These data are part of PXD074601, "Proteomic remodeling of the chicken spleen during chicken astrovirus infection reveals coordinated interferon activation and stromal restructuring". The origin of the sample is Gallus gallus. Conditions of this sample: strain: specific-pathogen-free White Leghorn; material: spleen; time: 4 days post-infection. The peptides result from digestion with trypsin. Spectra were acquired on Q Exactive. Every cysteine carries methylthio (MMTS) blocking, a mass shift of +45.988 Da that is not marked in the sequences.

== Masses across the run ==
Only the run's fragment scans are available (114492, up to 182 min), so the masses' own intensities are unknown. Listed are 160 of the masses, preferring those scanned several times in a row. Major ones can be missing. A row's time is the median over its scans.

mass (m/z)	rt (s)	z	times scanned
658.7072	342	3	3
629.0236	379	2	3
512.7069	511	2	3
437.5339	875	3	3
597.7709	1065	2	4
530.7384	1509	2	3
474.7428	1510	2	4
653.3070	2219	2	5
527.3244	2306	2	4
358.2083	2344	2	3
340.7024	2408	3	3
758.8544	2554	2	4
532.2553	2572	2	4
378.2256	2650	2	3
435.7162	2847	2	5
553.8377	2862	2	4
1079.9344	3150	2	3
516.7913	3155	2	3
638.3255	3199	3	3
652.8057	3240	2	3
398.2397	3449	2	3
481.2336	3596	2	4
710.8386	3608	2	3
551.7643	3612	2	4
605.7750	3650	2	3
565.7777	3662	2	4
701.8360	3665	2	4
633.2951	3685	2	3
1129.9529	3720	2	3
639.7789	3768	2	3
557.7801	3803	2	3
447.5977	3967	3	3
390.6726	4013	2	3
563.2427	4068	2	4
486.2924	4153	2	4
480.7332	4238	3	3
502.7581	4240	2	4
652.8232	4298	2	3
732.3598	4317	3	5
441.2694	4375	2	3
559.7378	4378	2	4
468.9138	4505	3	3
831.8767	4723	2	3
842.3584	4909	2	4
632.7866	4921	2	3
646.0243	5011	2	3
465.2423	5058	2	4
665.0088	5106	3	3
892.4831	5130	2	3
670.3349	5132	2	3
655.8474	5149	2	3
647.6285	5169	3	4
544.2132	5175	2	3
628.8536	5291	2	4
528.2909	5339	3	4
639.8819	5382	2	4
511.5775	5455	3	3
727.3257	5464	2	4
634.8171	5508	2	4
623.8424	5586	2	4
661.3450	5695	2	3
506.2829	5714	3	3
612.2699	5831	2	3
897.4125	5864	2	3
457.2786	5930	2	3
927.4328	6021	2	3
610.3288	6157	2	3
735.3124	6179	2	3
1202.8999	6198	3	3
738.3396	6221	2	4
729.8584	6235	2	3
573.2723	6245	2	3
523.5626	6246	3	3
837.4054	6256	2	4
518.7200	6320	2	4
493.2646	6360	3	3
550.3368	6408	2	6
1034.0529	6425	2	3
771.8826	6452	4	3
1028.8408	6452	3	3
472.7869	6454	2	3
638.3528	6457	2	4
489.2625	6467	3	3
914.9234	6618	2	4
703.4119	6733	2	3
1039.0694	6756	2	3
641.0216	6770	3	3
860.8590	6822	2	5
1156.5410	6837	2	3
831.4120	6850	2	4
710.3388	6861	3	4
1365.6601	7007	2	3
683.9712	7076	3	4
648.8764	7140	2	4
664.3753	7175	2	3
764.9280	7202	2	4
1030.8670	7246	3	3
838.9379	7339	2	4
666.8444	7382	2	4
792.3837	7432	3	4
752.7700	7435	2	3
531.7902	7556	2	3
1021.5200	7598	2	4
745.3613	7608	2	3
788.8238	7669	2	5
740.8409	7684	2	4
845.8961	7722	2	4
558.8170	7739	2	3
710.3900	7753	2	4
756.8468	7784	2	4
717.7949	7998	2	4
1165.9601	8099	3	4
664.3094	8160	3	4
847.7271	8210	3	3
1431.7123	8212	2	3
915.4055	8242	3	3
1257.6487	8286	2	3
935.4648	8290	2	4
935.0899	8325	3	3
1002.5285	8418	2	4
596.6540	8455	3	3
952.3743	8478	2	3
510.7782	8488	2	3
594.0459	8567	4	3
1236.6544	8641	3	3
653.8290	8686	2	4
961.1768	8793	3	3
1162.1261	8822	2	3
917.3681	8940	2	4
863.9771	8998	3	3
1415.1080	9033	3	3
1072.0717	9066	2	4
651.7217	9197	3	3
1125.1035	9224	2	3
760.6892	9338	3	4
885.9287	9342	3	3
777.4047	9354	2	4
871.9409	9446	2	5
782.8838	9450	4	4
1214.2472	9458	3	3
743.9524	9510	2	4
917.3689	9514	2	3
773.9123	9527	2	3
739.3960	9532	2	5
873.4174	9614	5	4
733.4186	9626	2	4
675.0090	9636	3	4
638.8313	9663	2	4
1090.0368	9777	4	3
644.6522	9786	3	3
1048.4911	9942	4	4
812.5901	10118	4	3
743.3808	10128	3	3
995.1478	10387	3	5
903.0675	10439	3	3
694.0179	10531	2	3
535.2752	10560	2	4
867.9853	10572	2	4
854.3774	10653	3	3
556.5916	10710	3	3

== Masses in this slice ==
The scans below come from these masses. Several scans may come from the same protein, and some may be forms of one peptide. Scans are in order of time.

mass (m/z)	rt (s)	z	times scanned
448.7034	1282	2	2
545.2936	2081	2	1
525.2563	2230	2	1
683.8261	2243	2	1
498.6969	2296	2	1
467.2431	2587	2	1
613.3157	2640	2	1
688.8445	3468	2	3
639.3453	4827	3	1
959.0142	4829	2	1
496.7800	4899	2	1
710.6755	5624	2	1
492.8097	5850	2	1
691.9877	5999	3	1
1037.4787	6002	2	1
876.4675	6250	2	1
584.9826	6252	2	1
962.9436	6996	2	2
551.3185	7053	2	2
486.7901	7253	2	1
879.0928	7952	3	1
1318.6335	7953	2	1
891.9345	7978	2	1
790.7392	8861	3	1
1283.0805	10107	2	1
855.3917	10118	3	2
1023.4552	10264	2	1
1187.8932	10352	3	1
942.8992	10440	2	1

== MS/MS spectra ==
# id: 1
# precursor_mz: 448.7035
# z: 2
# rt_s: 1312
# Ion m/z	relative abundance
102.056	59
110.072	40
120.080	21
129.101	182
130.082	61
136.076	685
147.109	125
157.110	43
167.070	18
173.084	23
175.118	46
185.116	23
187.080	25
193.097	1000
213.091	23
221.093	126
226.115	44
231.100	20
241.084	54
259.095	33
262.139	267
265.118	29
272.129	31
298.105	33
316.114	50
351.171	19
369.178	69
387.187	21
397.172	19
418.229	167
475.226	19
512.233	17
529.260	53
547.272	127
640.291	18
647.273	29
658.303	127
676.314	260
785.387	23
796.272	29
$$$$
Matched peaks: y2 (262.14) | y4 (418.23) | y5 (547.27) | y6 (676.31) | b2 (221.09) | y1-H2O (129.10) | y5-H2O (529.26) | y6-H2O (658.30) | a2 (193.10) | internal EEG-H2O (298.11) | internal EEG (316.11) | imm E (102.06) | imm Y (136.08)
Best candidate: GYEEGVDK
Probability: 95%
From: Protein-glutamine gamma-glutamyltransferase 2 (TGM2, Q01841)

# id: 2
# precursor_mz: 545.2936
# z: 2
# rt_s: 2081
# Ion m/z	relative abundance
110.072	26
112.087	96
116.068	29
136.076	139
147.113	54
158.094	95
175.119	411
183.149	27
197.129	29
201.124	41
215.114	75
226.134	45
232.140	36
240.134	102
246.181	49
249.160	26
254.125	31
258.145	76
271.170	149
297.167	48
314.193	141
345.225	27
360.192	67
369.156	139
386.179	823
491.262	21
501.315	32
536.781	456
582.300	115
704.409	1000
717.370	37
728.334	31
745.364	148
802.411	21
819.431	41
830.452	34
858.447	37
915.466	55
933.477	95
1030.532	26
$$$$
Matched peaks: y1 (175.12) | y2 (232.14) | y3 (345.23) | y6 (704.41) | y7 (819.43) | y8 (933.48) | b3 (386.18) | b5 (582.30) | b6 (745.36) | b7 (858.45) | b8 (915.47) | y1-NH3 (158.09) | y2-NH3 (215.11) | y4-NH3 (491.26) | y7-NH3 (802.41) | b2-NH3 (254.13) | b3-NH3 (369.16) | b6-NH3 (728.33) | a6 (717.37) | a7 (830.45) | precursor-NH3(2+) (536.78) | internal PV (197.13) | internal PVY (360.19) | imm R-NH3 (112.09) | imm Y (136.08)
Best candidate: RNDPVYIGR
Probability: 99%
From: Protein-glutamine gamma-glutamyltransferase 2 (TGM2, Q01841)

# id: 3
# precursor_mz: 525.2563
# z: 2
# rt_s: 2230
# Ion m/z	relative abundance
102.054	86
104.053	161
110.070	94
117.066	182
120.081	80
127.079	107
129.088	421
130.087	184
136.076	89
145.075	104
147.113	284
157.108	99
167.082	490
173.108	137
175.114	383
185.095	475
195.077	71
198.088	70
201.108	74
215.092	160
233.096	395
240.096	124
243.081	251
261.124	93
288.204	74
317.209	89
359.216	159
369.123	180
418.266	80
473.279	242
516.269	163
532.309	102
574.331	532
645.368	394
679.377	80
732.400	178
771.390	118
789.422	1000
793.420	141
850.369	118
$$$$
Matched peaks: y2 (288.20) | y4 (473.28) | y5 (574.33) | y6 (645.37) | y7 (732.40) | y8 (789.42) | y1-H2O (157.11) | b2-H2O (243.08) | a1 (102.05) | a2 (233.10) | imm M (104.05)
Best candidate: EMGSATNALR
Probability: 99%
From: RRM domain-containing protein (A0A8V0X2U1)

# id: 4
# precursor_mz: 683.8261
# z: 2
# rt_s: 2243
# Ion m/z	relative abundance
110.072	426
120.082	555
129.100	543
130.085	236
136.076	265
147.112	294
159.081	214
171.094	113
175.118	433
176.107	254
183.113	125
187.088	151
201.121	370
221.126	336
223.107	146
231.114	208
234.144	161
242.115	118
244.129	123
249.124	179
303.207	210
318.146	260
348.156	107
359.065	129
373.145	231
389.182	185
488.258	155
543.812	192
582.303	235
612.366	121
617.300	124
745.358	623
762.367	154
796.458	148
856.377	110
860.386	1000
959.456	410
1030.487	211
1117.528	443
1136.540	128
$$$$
Matched peaks: y1 (175.12) | y4 (488.26) | y5 (617.30) | y7 (745.36) | y8 (860.39) | y9 (959.46) | y10 (1030.49) | y11 (1117.53) | b2 (249.12) | b2-H2O (231.11) | b3-H2O (318.15) | b4-H2O (389.18) | a2 (221.13) | imm F (120.08)
Best candidate: FTSAVDGAENAQR at M+1
Probability: 99%
From: CAP-Gly domain-containing linker protein 1 (CLIP1, O42184)

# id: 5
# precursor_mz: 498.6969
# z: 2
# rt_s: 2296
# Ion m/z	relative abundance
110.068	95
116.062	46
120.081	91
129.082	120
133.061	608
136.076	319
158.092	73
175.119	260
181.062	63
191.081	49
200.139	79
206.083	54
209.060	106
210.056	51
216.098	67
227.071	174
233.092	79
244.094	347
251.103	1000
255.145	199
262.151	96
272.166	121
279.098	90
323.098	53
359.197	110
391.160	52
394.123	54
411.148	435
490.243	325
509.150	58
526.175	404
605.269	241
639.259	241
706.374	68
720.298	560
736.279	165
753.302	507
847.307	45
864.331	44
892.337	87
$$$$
Matched peaks: y1 (175.12) | y2 (262.15) | y3 (411.15) | y4 (526.18) | y5 (639.26) | y6 (753.30) | b2 (244.09) | y1-NH3 (158.09) | y3-NH3 (394.12) | y4-NH3 (509.15) | y6-NH3 (736.28) | y7-NH3 (864.33) | a2 (216.10)
Best candidate: DQNLDCSR
Probability: 99%
From: Protein-glutamine gamma-glutamyltransferase 2 (TGM2, Q01841)

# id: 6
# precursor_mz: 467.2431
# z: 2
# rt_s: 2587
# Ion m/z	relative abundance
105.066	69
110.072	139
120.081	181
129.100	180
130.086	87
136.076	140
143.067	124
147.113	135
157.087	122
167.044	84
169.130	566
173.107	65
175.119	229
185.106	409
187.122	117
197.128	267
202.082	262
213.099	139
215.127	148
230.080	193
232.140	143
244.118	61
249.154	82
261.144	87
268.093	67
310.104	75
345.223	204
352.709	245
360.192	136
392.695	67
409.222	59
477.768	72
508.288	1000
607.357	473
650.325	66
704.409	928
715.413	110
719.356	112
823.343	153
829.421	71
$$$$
Against scan 2, the neutral mass is about 156.10 Da lighter. The peaks in common include that scan's y1, y2, y3 and y6. Moved by the same mass: that scan's b3 to 230.08 (b2 here).
Matched peaks: y1 (175.12) | y2 (232.14) | y3 (345.22) | y4 (508.29) | y5 (607.36) | y6 (704.41) | y6(2+) (352.71) | b2 (230.08) | b3-NH3 (310.10) | a2 (202.08) | internal PV (197.13) | internal PVY (360.19) | imm Y (136.08)
Best candidate: NDPVYIGR
Probability: 99%
From: Protein-glutamine gamma-glutamyltransferase 2 (TGM2, Q01841)

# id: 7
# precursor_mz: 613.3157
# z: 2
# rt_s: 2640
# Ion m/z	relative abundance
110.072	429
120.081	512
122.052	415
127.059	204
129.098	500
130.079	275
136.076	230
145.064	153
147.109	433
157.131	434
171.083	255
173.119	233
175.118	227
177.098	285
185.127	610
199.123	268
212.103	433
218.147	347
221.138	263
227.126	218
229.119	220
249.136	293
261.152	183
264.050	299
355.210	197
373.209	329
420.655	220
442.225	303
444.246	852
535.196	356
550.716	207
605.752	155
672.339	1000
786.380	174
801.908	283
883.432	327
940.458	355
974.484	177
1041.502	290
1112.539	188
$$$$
Matched peaks: y2 (218.15) | y4 (444.25) | y6 (672.34) | y7 (786.38) | y8 (883.43) | y8(2+) (442.23) | y9 (940.46) | y10 (1041.50) | y11 (1112.54) | b2 (185.13) | a2 (157.13)
Best candidate: IATGPNPMPEAK
Probability: 99%
From: Major histocompatibility complex B, class II alpha chain DMA (DMA, A0A8V0XF89)

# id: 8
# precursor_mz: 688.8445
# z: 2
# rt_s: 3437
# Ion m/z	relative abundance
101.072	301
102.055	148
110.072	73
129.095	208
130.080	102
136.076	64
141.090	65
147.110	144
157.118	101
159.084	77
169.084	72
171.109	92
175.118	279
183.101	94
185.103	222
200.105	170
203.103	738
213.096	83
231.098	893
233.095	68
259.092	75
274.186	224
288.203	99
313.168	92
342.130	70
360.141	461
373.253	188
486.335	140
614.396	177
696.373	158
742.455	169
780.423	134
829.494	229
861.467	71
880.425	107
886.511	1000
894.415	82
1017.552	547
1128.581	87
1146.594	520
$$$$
Matched peaks: y1 (175.12) | y2 (274.19) | y3 (373.25) | y4 (486.34) | y5 (614.40) | y6 (742.46) | y7 (829.49) | y8 (886.51) | y9 (1017.55) | y10 (1146.59) | b2 (231.10) | b3 (360.14) | y10-H2O (1128.58) | b3-H2O (342.13) | a2 (203.10) | internal EE (259.09) | imm Q (101.07) | imm E (102.06)
Best candidate: TEEMGSQQLVVR
Probability: 99%
From: Protein-glutamine gamma-glutamyltransferase 2 (TGM2, Q01841)

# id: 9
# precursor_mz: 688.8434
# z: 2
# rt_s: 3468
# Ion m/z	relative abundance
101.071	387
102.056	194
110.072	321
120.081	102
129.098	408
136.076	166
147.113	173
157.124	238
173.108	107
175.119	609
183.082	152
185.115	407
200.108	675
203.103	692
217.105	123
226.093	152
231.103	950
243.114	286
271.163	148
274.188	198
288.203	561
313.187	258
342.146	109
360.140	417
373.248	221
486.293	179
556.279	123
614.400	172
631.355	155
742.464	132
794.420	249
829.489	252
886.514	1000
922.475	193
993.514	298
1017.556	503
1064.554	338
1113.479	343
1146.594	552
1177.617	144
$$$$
The same precursor as scan 8. Shared peaks include that scan's y1, y2, y5, y6, y7, y8, y9 and y10.
Matched peaks: y1 (175.12) | y2 (274.19) | y5 (614.40) | y6 (742.46) | y7 (829.49) | y8 (886.51) | y9 (1017.56) | y10 (1146.59) | b3 (360.14) | a2 (203.10) | imm Q (101.07) | imm E (102.06)
Best candidate: TEEMGSQQLVVR
Probability: 99%
From: Protein-glutamine gamma-glutamyltransferase 2 (TGM2, Q01841)

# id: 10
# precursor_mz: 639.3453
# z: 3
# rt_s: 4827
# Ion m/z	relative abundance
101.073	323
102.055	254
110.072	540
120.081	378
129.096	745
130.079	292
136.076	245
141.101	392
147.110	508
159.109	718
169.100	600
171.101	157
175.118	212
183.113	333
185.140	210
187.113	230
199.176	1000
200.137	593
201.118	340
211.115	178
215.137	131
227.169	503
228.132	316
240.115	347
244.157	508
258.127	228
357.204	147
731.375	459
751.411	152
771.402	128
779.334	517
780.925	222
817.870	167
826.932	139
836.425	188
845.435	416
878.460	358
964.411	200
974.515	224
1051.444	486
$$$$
Matched peaks: y1 (147.11) | y8 (974.52) | y12(2+) (731.38) | y13(2+) (780.93) | y14(2+) (845.44) | y14-H2O(2+) (836.43) | imm E (102.06)
Best candidate: LLEVTEEKEQTLENLK
Probability: 90%
From: CAP-Gly domain-containing linker protein 1 (CLIP1, O42184)

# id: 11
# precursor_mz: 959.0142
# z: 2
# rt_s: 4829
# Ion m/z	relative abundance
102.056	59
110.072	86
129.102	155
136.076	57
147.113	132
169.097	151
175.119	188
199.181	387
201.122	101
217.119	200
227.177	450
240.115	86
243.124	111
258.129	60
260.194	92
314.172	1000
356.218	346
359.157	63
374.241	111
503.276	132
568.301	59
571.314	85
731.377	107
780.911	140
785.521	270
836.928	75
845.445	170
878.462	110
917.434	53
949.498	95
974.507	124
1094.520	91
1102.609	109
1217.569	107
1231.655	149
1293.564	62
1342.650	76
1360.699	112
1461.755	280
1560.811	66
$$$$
Matched peaks: y1 (147.11) | y2 (260.19) | y3 (374.24) | y4 (503.28) | y8 (974.51) | y9 (1102.61) | y10 (1231.66) | y11 (1360.70) | y12 (1461.76) | y12(2+) (731.38) | y13 (1560.81) | y13(2+) (780.91) | y14(2+) (845.45) | b2 (227.18) | b3 (356.22) | y1-H2O (129.10) | y14-NH3(2+) (836.93) | a2 (199.18) | precursor-H2O(2+) (949.50) | internal VT (201.12) | internal EQT (359.16) | imm E (102.06)
Best candidate: LLEVTEEKEQTLENLK at M+1
Probability: 99%
From: CAP-Gly domain-containing linker protein 1 (CLIP1, O42184)

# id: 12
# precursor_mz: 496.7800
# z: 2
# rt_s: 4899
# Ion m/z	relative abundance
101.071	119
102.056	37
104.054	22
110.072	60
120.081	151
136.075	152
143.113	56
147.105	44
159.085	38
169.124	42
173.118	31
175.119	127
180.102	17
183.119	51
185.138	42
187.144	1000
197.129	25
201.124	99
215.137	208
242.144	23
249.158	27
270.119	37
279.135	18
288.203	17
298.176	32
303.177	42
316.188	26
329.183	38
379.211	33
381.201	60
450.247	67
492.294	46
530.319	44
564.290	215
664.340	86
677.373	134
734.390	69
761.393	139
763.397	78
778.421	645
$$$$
Matched peaks: y1 (175.12) | y3 (303.18) | y4 (450.25) | y5 (564.29) | y6 (677.37) | y7 (778.42) | b2 (215.14) | b3 (316.19) | y7-NH3 (761.39) | y7-NH3(2+) (381.20) | b2-H2O (197.13) | b3-H2O (298.18) | a2 (187.14) | internal TLN (329.18) | imm F (120.08)
Best candidate: TITLNFAGR
Probability: 99%
From: Protein-glutamine gamma-glutamyltransferase 2 (TGM2, Q01841)

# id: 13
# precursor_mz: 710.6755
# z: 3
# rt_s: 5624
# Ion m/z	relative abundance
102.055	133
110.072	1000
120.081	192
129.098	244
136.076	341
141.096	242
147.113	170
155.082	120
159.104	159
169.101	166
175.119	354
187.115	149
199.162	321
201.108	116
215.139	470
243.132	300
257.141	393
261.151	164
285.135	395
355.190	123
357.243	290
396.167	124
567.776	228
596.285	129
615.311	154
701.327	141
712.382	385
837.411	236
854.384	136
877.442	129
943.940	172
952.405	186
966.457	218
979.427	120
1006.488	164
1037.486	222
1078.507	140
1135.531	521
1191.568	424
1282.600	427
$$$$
Matched peaks: y1 (147.11) | y2 (261.15) | y8 (979.43) | y9 (1078.51) | y10 (1191.57) | y10(2+) (596.29) | y16(2+) (943.94) | b2 (243.13) | a2 (215.14) | imm E (102.06) | imm H (110.07)
Best candidate: LESVEDQHLVEMEDTLNK at M+1
Probability: 80%
From: CAP-Gly domain-containing linker protein 1 (CLIP1, O42184), if the peptide is right

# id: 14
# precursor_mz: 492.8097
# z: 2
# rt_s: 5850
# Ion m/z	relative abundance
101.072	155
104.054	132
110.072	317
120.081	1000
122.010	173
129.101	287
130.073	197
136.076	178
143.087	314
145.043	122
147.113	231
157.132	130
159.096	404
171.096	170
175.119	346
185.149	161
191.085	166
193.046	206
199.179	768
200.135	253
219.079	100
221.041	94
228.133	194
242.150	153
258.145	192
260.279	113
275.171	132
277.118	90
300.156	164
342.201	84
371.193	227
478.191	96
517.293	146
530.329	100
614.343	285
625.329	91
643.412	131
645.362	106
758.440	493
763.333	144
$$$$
Matched peaks: y1 (147.11) | y2 (275.17) | y5 (530.33) | y6 (643.41) | y7 (758.44) | b3 (342.20) | y1-H2O (129.10) | y2-NH3 (258.15) | a2 (199.18) | internal DLA (300.16) | internal DLAA (371.19) | imm Q (101.07)
Best candidate: LLDLAALQK
Probability: 99%
From: CAP-Gly domain-containing linker protein 1 (CLIP1, O42184)

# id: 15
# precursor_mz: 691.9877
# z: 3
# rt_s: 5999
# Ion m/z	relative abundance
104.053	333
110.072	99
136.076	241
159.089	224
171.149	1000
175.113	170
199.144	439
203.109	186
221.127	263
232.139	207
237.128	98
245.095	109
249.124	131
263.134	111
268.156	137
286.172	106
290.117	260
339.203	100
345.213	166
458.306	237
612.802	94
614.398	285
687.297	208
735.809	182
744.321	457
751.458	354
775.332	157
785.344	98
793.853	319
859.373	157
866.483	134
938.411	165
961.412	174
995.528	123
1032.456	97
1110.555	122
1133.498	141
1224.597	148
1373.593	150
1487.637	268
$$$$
Matched peaks: y2 (232.14) | y4 (458.31) | y6 (614.40) | y7 (751.46) | y8 (866.48) | y9 (995.53) | y10 (1110.56) | y11 (1224.60) | y11(2+) (612.80) | y12 (1373.59) | y12(2+) (687.30) | y13 (1487.64) | y13(2+) (744.32) | y14(2+) (793.85) | y15(2+) (859.37) | y17(2+) (938.41) | b2 (199.14) | y13-NH3(2+) (735.81) | y14-NH3(2+) (785.34) | b4-H2O (339.20) | a2 (171.15) | internal SAM (290.12) | imm M (104.05) | imm H (110.07)
Best candidate: VVSAMVNCNDEDHGVLLGR
Probability: 99%
From: Protein-glutamine gamma-glutamyltransferase 2 (TGM2, Q01841)
Likely also present: TFTAWCNSHLR/2 at m/z 691.31, with b2 (249.12) | y6 (775.33) | y7 (961.41) | y8 (1032.46) | y9 (1133.50)

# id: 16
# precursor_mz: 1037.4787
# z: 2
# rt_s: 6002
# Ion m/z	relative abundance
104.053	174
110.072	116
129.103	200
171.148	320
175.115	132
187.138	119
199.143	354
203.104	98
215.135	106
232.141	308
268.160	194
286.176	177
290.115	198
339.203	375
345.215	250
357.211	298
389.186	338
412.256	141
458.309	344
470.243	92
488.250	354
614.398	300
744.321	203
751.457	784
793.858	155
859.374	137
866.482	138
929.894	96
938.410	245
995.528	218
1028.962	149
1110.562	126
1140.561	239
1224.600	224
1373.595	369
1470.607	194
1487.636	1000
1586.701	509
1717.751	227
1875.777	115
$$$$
Same neutral mass as scan 15, in a different charge state and at about the same time. Recurring here: scan 15's y10, y11, y12, y13, y13(2+), y14(2+), y15(2+) and y17(2+).
Matched peaks: y2 (232.14) | y4 (458.31) | y6 (614.40) | y7 (751.46) | y8 (866.48) | y9 (995.53) | y10 (1110.56) | y11 (1224.60) | y12 (1373.60) | y13 (1487.64) | y13(2+) (744.32) | y14 (1586.70) | y14(2+) (793.86) | y15 (1717.75) | y15(2+) (859.37) | y17(2+) (938.41) | b2 (199.14) | b3 (286.18) | b4 (357.21) | b5 (488.25) | y13-NH3 (1470.61) | y17-NH3(2+) (929.89) | b4-H2O (339.20) | b5-H2O (470.24) | a2 (171.15) | precursor-NH3(2+) (1028.96) | internal SAM (290.12) | internal VSAM (389.19) | imm M (104.05) | imm H (110.07)
Best candidate: VVSAMVNCNDEDHGVLLGR
Probability: 99%
From: Protein-glutamine gamma-glutamyltransferase 2 (TGM2, Q01841)

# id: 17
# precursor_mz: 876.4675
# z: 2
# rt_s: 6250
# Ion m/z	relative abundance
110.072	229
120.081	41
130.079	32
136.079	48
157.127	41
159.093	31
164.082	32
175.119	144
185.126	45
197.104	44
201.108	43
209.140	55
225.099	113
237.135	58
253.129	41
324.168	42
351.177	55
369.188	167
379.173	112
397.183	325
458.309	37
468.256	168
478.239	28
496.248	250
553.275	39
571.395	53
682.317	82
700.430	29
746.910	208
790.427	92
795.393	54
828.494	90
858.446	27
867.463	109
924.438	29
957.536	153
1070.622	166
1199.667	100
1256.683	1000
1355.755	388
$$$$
Matched peaks: y1 (175.12) | y4 (458.31) | y5 (571.40) | y6 (700.43) | y7 (828.49) | y8 (957.54) | y9 (1070.62) | y10 (1199.67) | y11 (1256.68) | y12 (1355.76) | y13(2+) (746.91) | y14(2+) (790.43) | b4 (397.18) | b5 (496.25) | b6 (553.28) | b7 (682.32) | b8 (795.39) | b9 (924.44) | b4-H2O (379.17) | b5-H2O (478.24) | a4 (369.19) | a5 (468.26) | precursor-H2O(2+) (867.46) | internal SH-CO (197.10) | internal HV-CO (209.14) | internal SH (225.10) | internal HV (237.14) | internal SHV (324.17) | imm H (110.07)
Best candidate: ATSHVGEIEQELALVR
Probability: 99%
From: CAP-Gly domain-containing linker protein 1 (CLIP1, O42184)

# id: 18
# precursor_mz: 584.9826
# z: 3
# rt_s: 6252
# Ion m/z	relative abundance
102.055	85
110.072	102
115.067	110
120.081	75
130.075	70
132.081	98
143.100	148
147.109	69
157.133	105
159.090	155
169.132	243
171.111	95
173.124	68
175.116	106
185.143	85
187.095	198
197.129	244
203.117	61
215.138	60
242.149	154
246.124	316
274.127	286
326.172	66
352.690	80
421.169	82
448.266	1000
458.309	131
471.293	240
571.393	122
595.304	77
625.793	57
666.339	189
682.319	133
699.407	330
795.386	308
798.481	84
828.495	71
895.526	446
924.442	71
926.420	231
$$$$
Matched peaks: y1 (175.12) | y4 (458.31) | y5 (571.39) | y7 (828.50) | b7 (682.32) | b9 (924.44) | imm E (102.06) | imm H (110.07)
Best candidate: ATSHVGEIEQELALVR at M+1
Probability: 90%
From: CAP-Gly domain-containing linker protein 1 (CLIP1, O42184)

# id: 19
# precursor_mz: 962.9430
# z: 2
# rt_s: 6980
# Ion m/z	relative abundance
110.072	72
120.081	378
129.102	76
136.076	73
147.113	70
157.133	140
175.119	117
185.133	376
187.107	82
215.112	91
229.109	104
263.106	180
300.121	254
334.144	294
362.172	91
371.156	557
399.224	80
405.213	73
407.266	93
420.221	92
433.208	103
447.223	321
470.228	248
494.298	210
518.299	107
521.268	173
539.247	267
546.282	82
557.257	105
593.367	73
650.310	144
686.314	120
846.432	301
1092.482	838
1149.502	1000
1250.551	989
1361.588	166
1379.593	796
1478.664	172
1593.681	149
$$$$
Matched peaks: y1 (175.12) | y4 (420.22) | y5 (521.27) | y6 (650.31) | y8 (846.43) | y10 (1092.48) | y11 (1149.50) | y12 (1250.55) | y13 (1379.59) | y14 (1478.66) | y15 (1593.68) | b4 (447.22) | y13-H2O (1361.59) | a2 (157.13) | internal FDV (362.17) | internal AFDV (433.21) | imm F (120.08)
Best candidate: LAFDVETGPCPVETSGTR
Probability: 99%
From: Protein-glutamine gamma-glutamyltransferase 2 (TGM2, Q01841)

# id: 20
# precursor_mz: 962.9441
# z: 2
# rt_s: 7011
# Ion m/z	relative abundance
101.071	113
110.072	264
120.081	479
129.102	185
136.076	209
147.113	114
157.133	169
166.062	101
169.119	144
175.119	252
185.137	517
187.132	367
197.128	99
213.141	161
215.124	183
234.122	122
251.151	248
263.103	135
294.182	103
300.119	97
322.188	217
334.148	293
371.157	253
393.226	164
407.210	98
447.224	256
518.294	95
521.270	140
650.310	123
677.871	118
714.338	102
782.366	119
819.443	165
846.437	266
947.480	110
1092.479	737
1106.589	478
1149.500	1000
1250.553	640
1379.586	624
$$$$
The same precursor as scan 19. Recurring here: scan 19's y1, y5, y6, y8, y10, y11, y12 and y13.
Matched peaks: y1 (175.12) | y5 (521.27) | y6 (650.31) | y8 (846.44) | y10 (1092.48) | y11 (1149.50) | y12 (1250.55) | y13 (1379.59) | b4 (447.22) | a2 (157.13) | internal PV (197.13) | internal FD (263.10) | imm F (120.08)
Best candidate: LAFDVETGPCPVETSGTR
Probability: 99%
From: Protein-glutamine gamma-glutamyltransferase 2 (TGM2, Q01841)

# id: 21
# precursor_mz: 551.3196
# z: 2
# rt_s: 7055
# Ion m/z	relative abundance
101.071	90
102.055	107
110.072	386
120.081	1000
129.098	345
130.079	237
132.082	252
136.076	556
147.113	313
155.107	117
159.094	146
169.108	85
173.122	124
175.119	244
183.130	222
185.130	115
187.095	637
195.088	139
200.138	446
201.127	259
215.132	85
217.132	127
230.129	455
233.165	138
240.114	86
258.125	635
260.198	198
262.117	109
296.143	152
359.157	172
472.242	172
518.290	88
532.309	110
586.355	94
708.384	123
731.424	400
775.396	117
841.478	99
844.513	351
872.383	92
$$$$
Matched peaks: y1 (147.11) | y2 (260.20) | y7 (731.42) | y8 (844.51) | b2 (258.13) | b2-H2O (240.11) | a2 (230.13) | internal GSVD (359.16) | imm W (159.09)
Best candidate: AWIGSVDILK
Probability: 70%
From: Protein-glutamine gamma-glutamyltransferase 2 (TGM2, Q01841), if the peptide is right

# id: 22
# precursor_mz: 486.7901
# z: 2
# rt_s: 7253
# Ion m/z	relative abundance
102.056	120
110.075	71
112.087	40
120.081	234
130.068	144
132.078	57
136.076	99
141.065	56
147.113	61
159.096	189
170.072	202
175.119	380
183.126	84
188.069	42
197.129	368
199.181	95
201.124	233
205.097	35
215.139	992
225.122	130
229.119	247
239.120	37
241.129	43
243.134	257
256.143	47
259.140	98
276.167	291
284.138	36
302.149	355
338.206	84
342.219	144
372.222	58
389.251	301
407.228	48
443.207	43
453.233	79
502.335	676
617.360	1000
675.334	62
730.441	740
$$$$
Matched peaks: y1 (175.12) | y2 (276.17) | y3 (389.25) | y4 (502.34) | y5 (617.36) | y6 (730.44) | b2 (243.13) | y2-NH3 (259.14) | y3-NH3 (372.22) | b2-H2O (225.12) | b3-H2O (338.21) | b4-H2O (453.23) | a1 (102.06) | a2 (215.14) | internal LD-CO (201.12) | internal LD (229.12) | imm R-NH3 (112.09)
Best candidate: ELLDLLTR
Probability: 99%
From: Major histocompatibility complex B, class II alpha chain DMA (DMA, A0A8V0XF89)

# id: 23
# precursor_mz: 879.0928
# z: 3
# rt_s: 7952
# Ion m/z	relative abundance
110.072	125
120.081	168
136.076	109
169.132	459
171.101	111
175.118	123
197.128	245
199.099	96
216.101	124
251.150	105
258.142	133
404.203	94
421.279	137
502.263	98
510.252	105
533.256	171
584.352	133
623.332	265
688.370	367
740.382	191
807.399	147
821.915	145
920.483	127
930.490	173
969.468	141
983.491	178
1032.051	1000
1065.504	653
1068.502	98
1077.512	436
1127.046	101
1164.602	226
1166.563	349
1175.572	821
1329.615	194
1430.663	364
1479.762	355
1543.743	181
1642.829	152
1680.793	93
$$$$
Matched peaks: y1 (175.12) | y4 (510.25) | y5 (623.33) | y9 (1065.50) | y9(2+) (533.26) | y11 (1329.62) | y12 (1430.66) | y13 (1543.74) | y14 (1680.79) | y17(2+) (969.47) | y19(2+) (1077.51) | y20(2+) (1127.05) | y21(2+) (1175.57) | y19-H2O(2+) (1068.50) | a3 (258.14) | internal PV-CO (169.13) | internal PV (197.13) | internal HL (251.15) | imm H (110.07) | imm F (120.08) | imm Y (136.08)
Best candidate: DGIPVTDGVTHLTYTPTEDLGFMR
Probability: 99%
From: Major histocompatibility complex B, class II alpha chain DMA (DMA, A0A8V0XF89)
Likely also present: NTGPTTPPLIYPFAPHPEELSLSR/3 at m/z 878.79, with y8 (930.49) | y10 (1164.60) | y13 (1479.76) | y14 (1642.83)

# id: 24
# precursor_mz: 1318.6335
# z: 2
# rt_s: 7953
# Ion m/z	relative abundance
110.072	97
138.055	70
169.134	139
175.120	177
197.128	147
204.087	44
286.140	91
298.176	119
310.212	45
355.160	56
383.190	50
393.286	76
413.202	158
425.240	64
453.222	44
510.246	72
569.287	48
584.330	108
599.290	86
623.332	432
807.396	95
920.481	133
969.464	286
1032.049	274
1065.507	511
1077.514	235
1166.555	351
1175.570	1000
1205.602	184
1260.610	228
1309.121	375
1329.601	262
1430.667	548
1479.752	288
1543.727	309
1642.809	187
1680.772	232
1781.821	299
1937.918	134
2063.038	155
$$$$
Matched peaks: y1 (175.12) | y3 (453.22) | y4 (510.25) | y5 (623.33) | y9 (1065.51) | y10 (1166.56) | y11 (1329.60) | y12 (1430.67) | y13 (1543.73) | y14 (1680.77) | y15 (1781.82) | y17 (1937.92) | y17(2+) (969.46) | y19(2+) (1077.51) | y21(2+) (1175.57) | y23(2+) (1260.61) | b3 (286.14) | b4 (383.19) | b12 (1205.60) | precursor-H2O(2+) (1309.12) | internal PV-CO (169.13) | internal PV (197.13) | internal PVT (298.18) | internal IPV (310.21) | internal PVTD (413.20) | internal PVTDGV (569.29) | imm H (110.07)
Best candidate: DGIPVTDGVTHLTYTPTEDLGFMR at M+1
Probability: 99%
From: Major histocompatibility complex B, class II alpha chain DMA (DMA, A0A8V0XF89)

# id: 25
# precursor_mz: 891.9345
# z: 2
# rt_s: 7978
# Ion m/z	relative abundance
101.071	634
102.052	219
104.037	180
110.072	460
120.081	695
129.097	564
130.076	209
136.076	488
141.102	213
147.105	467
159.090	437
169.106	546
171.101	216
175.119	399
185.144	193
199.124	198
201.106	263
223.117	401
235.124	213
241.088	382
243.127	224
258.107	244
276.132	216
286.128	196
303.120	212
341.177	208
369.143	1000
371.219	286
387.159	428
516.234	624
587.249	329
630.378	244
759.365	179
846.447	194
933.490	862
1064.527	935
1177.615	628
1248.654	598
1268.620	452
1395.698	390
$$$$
Matched peaks: y5 (630.38) | y7 (846.45) | y8 (933.49) | y9 (1064.53) | y10 (1177.62) | y11 (1248.65) | y12 (1395.70) | b3-H2O (369.14) | b5-H2O (587.25) | imm Q (101.07) | imm F (120.08)
Best candidate: EEQFALMSSELEQLK at M+1
Probability: 99%
From: CAP-Gly domain-containing linker protein 1 (CLIP1, O42184)

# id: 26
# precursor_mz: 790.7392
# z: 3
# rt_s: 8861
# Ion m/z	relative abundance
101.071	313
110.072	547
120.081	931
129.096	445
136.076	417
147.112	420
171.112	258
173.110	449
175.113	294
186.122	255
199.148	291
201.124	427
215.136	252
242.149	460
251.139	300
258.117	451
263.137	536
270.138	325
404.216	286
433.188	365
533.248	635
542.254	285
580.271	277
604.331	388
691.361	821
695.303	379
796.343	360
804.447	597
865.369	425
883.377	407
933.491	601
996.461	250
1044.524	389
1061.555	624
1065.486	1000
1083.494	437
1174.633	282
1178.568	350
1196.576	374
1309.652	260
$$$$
Matched peaks: y1 (147.11) | y3 (404.22) | y5 (604.33) | y6 (691.36) | y7 (804.45) | y8 (933.49) | y9 (1061.56) | y10 (1174.63) | b5 (580.27) | b6 (695.30) | b7 (796.34) | b8 (883.38) | b9 (996.46) | b10 (1083.49) | b10(2+) (542.25) | b11 (1196.58) | b12 (1309.65) | y9-NH3 (1044.52) | b8-H2O (865.37) | b8-H2O(2+) (433.19) | b10-H2O (1065.49) | b10-H2O(2+) (533.25) | b11-H2O (1178.57) | internal SL (201.12) | internal LQ (242.15) | imm Q (101.07) | imm H (110.07)
Best candidate: HIDDVDTSLSLLQEISSLQEK
Probability: 99%
From: CAP-Gly domain-containing linker protein 1 (CLIP1, O42184)

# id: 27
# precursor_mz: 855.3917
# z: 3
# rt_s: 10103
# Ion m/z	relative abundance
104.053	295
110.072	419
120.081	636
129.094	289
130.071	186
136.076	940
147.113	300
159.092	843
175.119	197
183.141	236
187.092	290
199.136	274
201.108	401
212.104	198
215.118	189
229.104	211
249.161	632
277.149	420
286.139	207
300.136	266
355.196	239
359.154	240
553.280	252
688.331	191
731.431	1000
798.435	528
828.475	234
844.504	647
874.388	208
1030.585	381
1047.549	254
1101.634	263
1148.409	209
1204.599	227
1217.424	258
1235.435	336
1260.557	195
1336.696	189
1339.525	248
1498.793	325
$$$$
Matched peaks: y1 (147.11) | y7 (731.43) | y8 (844.50) | y9 (1030.59) | y10 (1101.63) | b9 (1148.41) | b10 (1235.44) | b10-H2O (1217.42) | internal PMA (300.14) | internal GSVD (359.15) | imm M (104.05) | imm H (110.07) | imm Y (136.08) | imm W (159.09)
Best candidate: WDNHYEDGMSPMAWIGSVDILK
Probability: 90%
From: Protein-glutamine gamma-glutamyltransferase 2 (TGM2, Q01841)

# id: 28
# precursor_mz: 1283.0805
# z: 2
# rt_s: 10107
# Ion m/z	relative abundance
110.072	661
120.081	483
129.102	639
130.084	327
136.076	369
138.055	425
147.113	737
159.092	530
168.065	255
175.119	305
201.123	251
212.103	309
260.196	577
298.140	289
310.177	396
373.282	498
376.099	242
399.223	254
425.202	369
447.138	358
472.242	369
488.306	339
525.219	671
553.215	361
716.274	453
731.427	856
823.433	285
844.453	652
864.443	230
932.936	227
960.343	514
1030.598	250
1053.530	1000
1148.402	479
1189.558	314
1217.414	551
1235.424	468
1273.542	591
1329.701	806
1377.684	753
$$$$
Matched peaks: y1 (147.11) | y2 (260.20) | y3 (373.28) | y4 (488.31) | y7 (731.43) | y9 (1030.60) | y12 (1329.70) | y21(2+) (1189.56) | b4 (553.22) | b5 (716.27) | b7 (960.34) | b9 (1148.40) | b10 (1235.42) | y1-H2O (129.10) | b10-H2O (1217.41) | a4 (525.22) | imm H (110.07) | imm Y (136.08) | imm W (159.09)
Best candidate: WDNHYEDGMSPMAWIGSVDILK at M+1
Probability: 99%
From: Protein-glutamine gamma-glutamyltransferase 2 (TGM2, Q01841)

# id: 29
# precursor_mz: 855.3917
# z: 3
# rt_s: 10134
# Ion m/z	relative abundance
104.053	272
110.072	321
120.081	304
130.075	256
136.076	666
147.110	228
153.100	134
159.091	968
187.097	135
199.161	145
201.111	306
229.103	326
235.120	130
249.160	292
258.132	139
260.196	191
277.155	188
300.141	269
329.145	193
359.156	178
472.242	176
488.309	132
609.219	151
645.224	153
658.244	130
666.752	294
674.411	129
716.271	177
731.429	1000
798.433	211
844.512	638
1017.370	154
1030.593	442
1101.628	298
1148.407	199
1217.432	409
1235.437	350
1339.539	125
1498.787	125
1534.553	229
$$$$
Same precursor as scan 27. Recurring here: scan 27's b9, b10, y1, y7, y8, y9 and y10.
Matched peaks: y1 (147.11) | y2 (260.20) | y4 (488.31) | y6 (674.41) | y7 (731.43) | y8 (844.51) | y9 (1030.59) | y10 (1101.63) | b5 (716.27) | b8 (1017.37) | b9 (1148.41) | b10 (1235.44) | b11(2+) (666.75) | b13 (1534.55) | b10-H2O (1217.43) | b10-H2O(2+) (609.22) | b11-NH3(2+) (658.24) | internal GSVD (359.16) | imm M (104.05) | imm H (110.07) | imm Y (136.08) | imm W (159.09)
Best candidate: WDNHYEDGMSPMAWIGSVDILK
Probability: 99%
From: Protein-glutamine gamma-glutamyltransferase 2 (TGM2, Q01841)

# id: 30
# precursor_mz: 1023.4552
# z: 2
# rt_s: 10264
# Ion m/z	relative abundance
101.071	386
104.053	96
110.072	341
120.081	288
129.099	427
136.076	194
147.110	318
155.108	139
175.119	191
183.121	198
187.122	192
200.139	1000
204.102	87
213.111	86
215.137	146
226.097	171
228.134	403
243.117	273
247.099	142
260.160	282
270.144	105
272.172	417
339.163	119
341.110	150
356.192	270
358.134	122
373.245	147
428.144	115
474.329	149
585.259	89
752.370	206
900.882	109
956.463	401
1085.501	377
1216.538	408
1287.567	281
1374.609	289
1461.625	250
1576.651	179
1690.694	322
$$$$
Matched peaks: y1 (147.11) | y4 (474.33) | y6 (752.37) | y8 (956.46) | y9 (1085.50) | y10 (1216.54) | y11 (1287.57) | y12 (1374.61) | y13 (1461.63) | y14 (1576.65) | y15 (1690.69) | b2 (228.13) | b3 (356.19) | b5 (585.26) | y16-H2O(2+) (900.88) | b3-NH3 (339.16) | a2 (200.14) | internal TL (215.14) | internal QND (358.13) | imm Q (101.07) | imm M (104.05) | imm F (120.08)
Best candidate: NIQNDSSAMEGFCETLLK
Probability: 99%
From: Tubulin-specific chaperone D (TBCD, A0A8V1ANP8)

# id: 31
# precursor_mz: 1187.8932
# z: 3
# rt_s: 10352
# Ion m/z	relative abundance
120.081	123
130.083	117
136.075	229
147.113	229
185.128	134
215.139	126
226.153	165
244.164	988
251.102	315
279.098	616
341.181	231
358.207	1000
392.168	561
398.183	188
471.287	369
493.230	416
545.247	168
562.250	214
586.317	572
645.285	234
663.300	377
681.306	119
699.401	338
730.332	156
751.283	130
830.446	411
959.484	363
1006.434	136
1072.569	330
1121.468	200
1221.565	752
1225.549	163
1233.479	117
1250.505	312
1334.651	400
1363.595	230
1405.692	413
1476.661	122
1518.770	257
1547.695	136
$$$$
Matched peaks: y1 (147.11) | y2 (244.16) | y3 (358.21) | y4 (471.29) | y5 (586.32) | y6 (699.40) | y7 (830.45) | y8 (959.48) | y9 (1072.57) | y10 (1221.57) | y11 (1334.65) | y12 (1405.69) | y13 (1518.77) | b2 (279.10) | b4 (493.23) | b6 (681.31) | b10 (1225.55) | y2-H2O (226.15) | y3-NH3 (341.18) | b5-H2O (562.25) | b6-H2O (663.30) | a2 (251.10) | internal LA (185.13) | internal IT (215.14) | internal PWN (398.18) | internal PWNF (545.25) | internal PWNFGQ (730.33) | imm F (120.08) | imm Y (136.08)
Best candidate: DYITSTPWNFGQFEDEILAICLEMLDINPK
Probability: 99%
From: Protein-glutamine gamma-glutamyltransferase 2 (TGM2, Q01841)

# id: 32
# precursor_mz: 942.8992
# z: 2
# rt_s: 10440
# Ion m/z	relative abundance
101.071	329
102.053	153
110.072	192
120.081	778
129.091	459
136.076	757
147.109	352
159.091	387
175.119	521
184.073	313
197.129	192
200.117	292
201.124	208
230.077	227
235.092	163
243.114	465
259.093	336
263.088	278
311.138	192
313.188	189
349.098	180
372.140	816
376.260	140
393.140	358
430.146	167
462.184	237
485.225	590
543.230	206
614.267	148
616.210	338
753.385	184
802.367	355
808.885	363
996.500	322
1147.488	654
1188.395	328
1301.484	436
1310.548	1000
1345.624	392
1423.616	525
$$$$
Matched peaks: y1 (175.12) | y10 (1301.48) | b3 (372.14) | b4 (485.23) | imm Q (101.07)
Best candidate: [Acetyl]-AEELVLETCDLQCER
Probability: 90%
From: Protein-glutamine gamma-glutamyltransferase 2 (TGM2, Q01841)
Likely also present: LCAQLYTEDSVYYDR/2 at m/z 942.91, with b2 (263.09) | b4 (462.18) | y6 (802.37) | y9 (1147.49) | y10 (1310.55)

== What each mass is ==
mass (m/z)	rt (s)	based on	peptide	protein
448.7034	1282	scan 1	GYEEGVDK	TGM2
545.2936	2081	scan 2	RNDPVYIGR	TGM2
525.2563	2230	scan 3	EMGSATNALR	RRM domain-containing protein (A0A8V0X2U1)
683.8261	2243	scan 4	FTSAVDGAENAQR at M+1	CLIP1
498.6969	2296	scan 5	DQNLDCSR	TGM2
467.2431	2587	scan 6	NDPVYIGR	TGM2
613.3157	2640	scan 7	IATGPNPMPEAK	DMA
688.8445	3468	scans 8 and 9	TEEMGSQQLVVR	TGM2
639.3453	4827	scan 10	LLEVTEEKEQTLENLK	CLIP1
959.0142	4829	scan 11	LLEVTEEKEQTLENLK at M+1	CLIP1
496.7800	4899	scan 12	TITLNFAGR	TGM2
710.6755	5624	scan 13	LESVEDQHLVEMEDTLNK at M+1 (uncertain)	CLIP1, if the peptide is right
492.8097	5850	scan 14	LLDLAALQK	CLIP1
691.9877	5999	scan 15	VVSAMVNCNDEDHGVLLGR	TGM2
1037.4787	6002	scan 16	VVSAMVNCNDEDHGVLLGR	TGM2
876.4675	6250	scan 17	ATSHVGEIEQELALVR	CLIP1
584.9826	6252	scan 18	ATSHVGEIEQELALVR at M+1	CLIP1
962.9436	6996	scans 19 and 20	LAFDVETGPCPVETSGTR	TGM2
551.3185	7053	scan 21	AWIGSVDILK (uncertain)	TGM2, if the peptide is right
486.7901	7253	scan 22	ELLDLLTR	DMA
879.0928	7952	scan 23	DGIPVTDGVTHLTYTPTEDLGFMR	DMA
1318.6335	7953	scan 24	DGIPVTDGVTHLTYTPTEDLGFMR at M+1	DMA
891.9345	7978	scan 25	EEQFALMSSELEQLK at M+1	CLIP1
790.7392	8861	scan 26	HIDDVDTSLSLLQEISSLQEK	CLIP1
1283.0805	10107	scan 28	WDNHYEDGMSPMAWIGSVDILK at M+1	TGM2
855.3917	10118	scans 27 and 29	WDNHYEDGMSPMAWIGSVDILK	TGM2
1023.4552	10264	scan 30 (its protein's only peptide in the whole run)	NIQNDSSAMEGFCETLLK	TBCD (rests on one peptide)
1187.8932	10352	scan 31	DYITSTPWNFGQFEDEILAICLEMLDINPK	TGM2
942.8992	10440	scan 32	[Acetyl]-AEELVLETCDLQCER	TGM2

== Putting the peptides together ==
- Scans 1, 2, 5, 6, 8, 9, 12, 15, 16, 19, 20, 27, 28, 29, 31 and 32: 11 peptides of Protein-glutamine gamma-glutamyltransferase 2 (TGM2, Q01841). These scans cover residues 2-16, 23-34, 40-74, 173-202 and 206-263 of its 689 residues. Scan 21 may belong here too.
- Scans 4, 10, 11, 14, 17, 18, 25 and 26: 6 peptides of CAP-Gly domain-containing linker protein 1 (CLIP1, O42184). These scans cover residues 382-397, 528-548, 689-704, 763-771, 844-856 and 869-883 of its 1433 residues. Scan 13 may belong here too.
- Scans 7, 22, 23 and 24: 3 peptides of Major histocompatibility complex B, class II alpha chain DMA (DMA, A0A8V0XF89). These scans cover residues 120-139 and 179-202 of its 289 residues.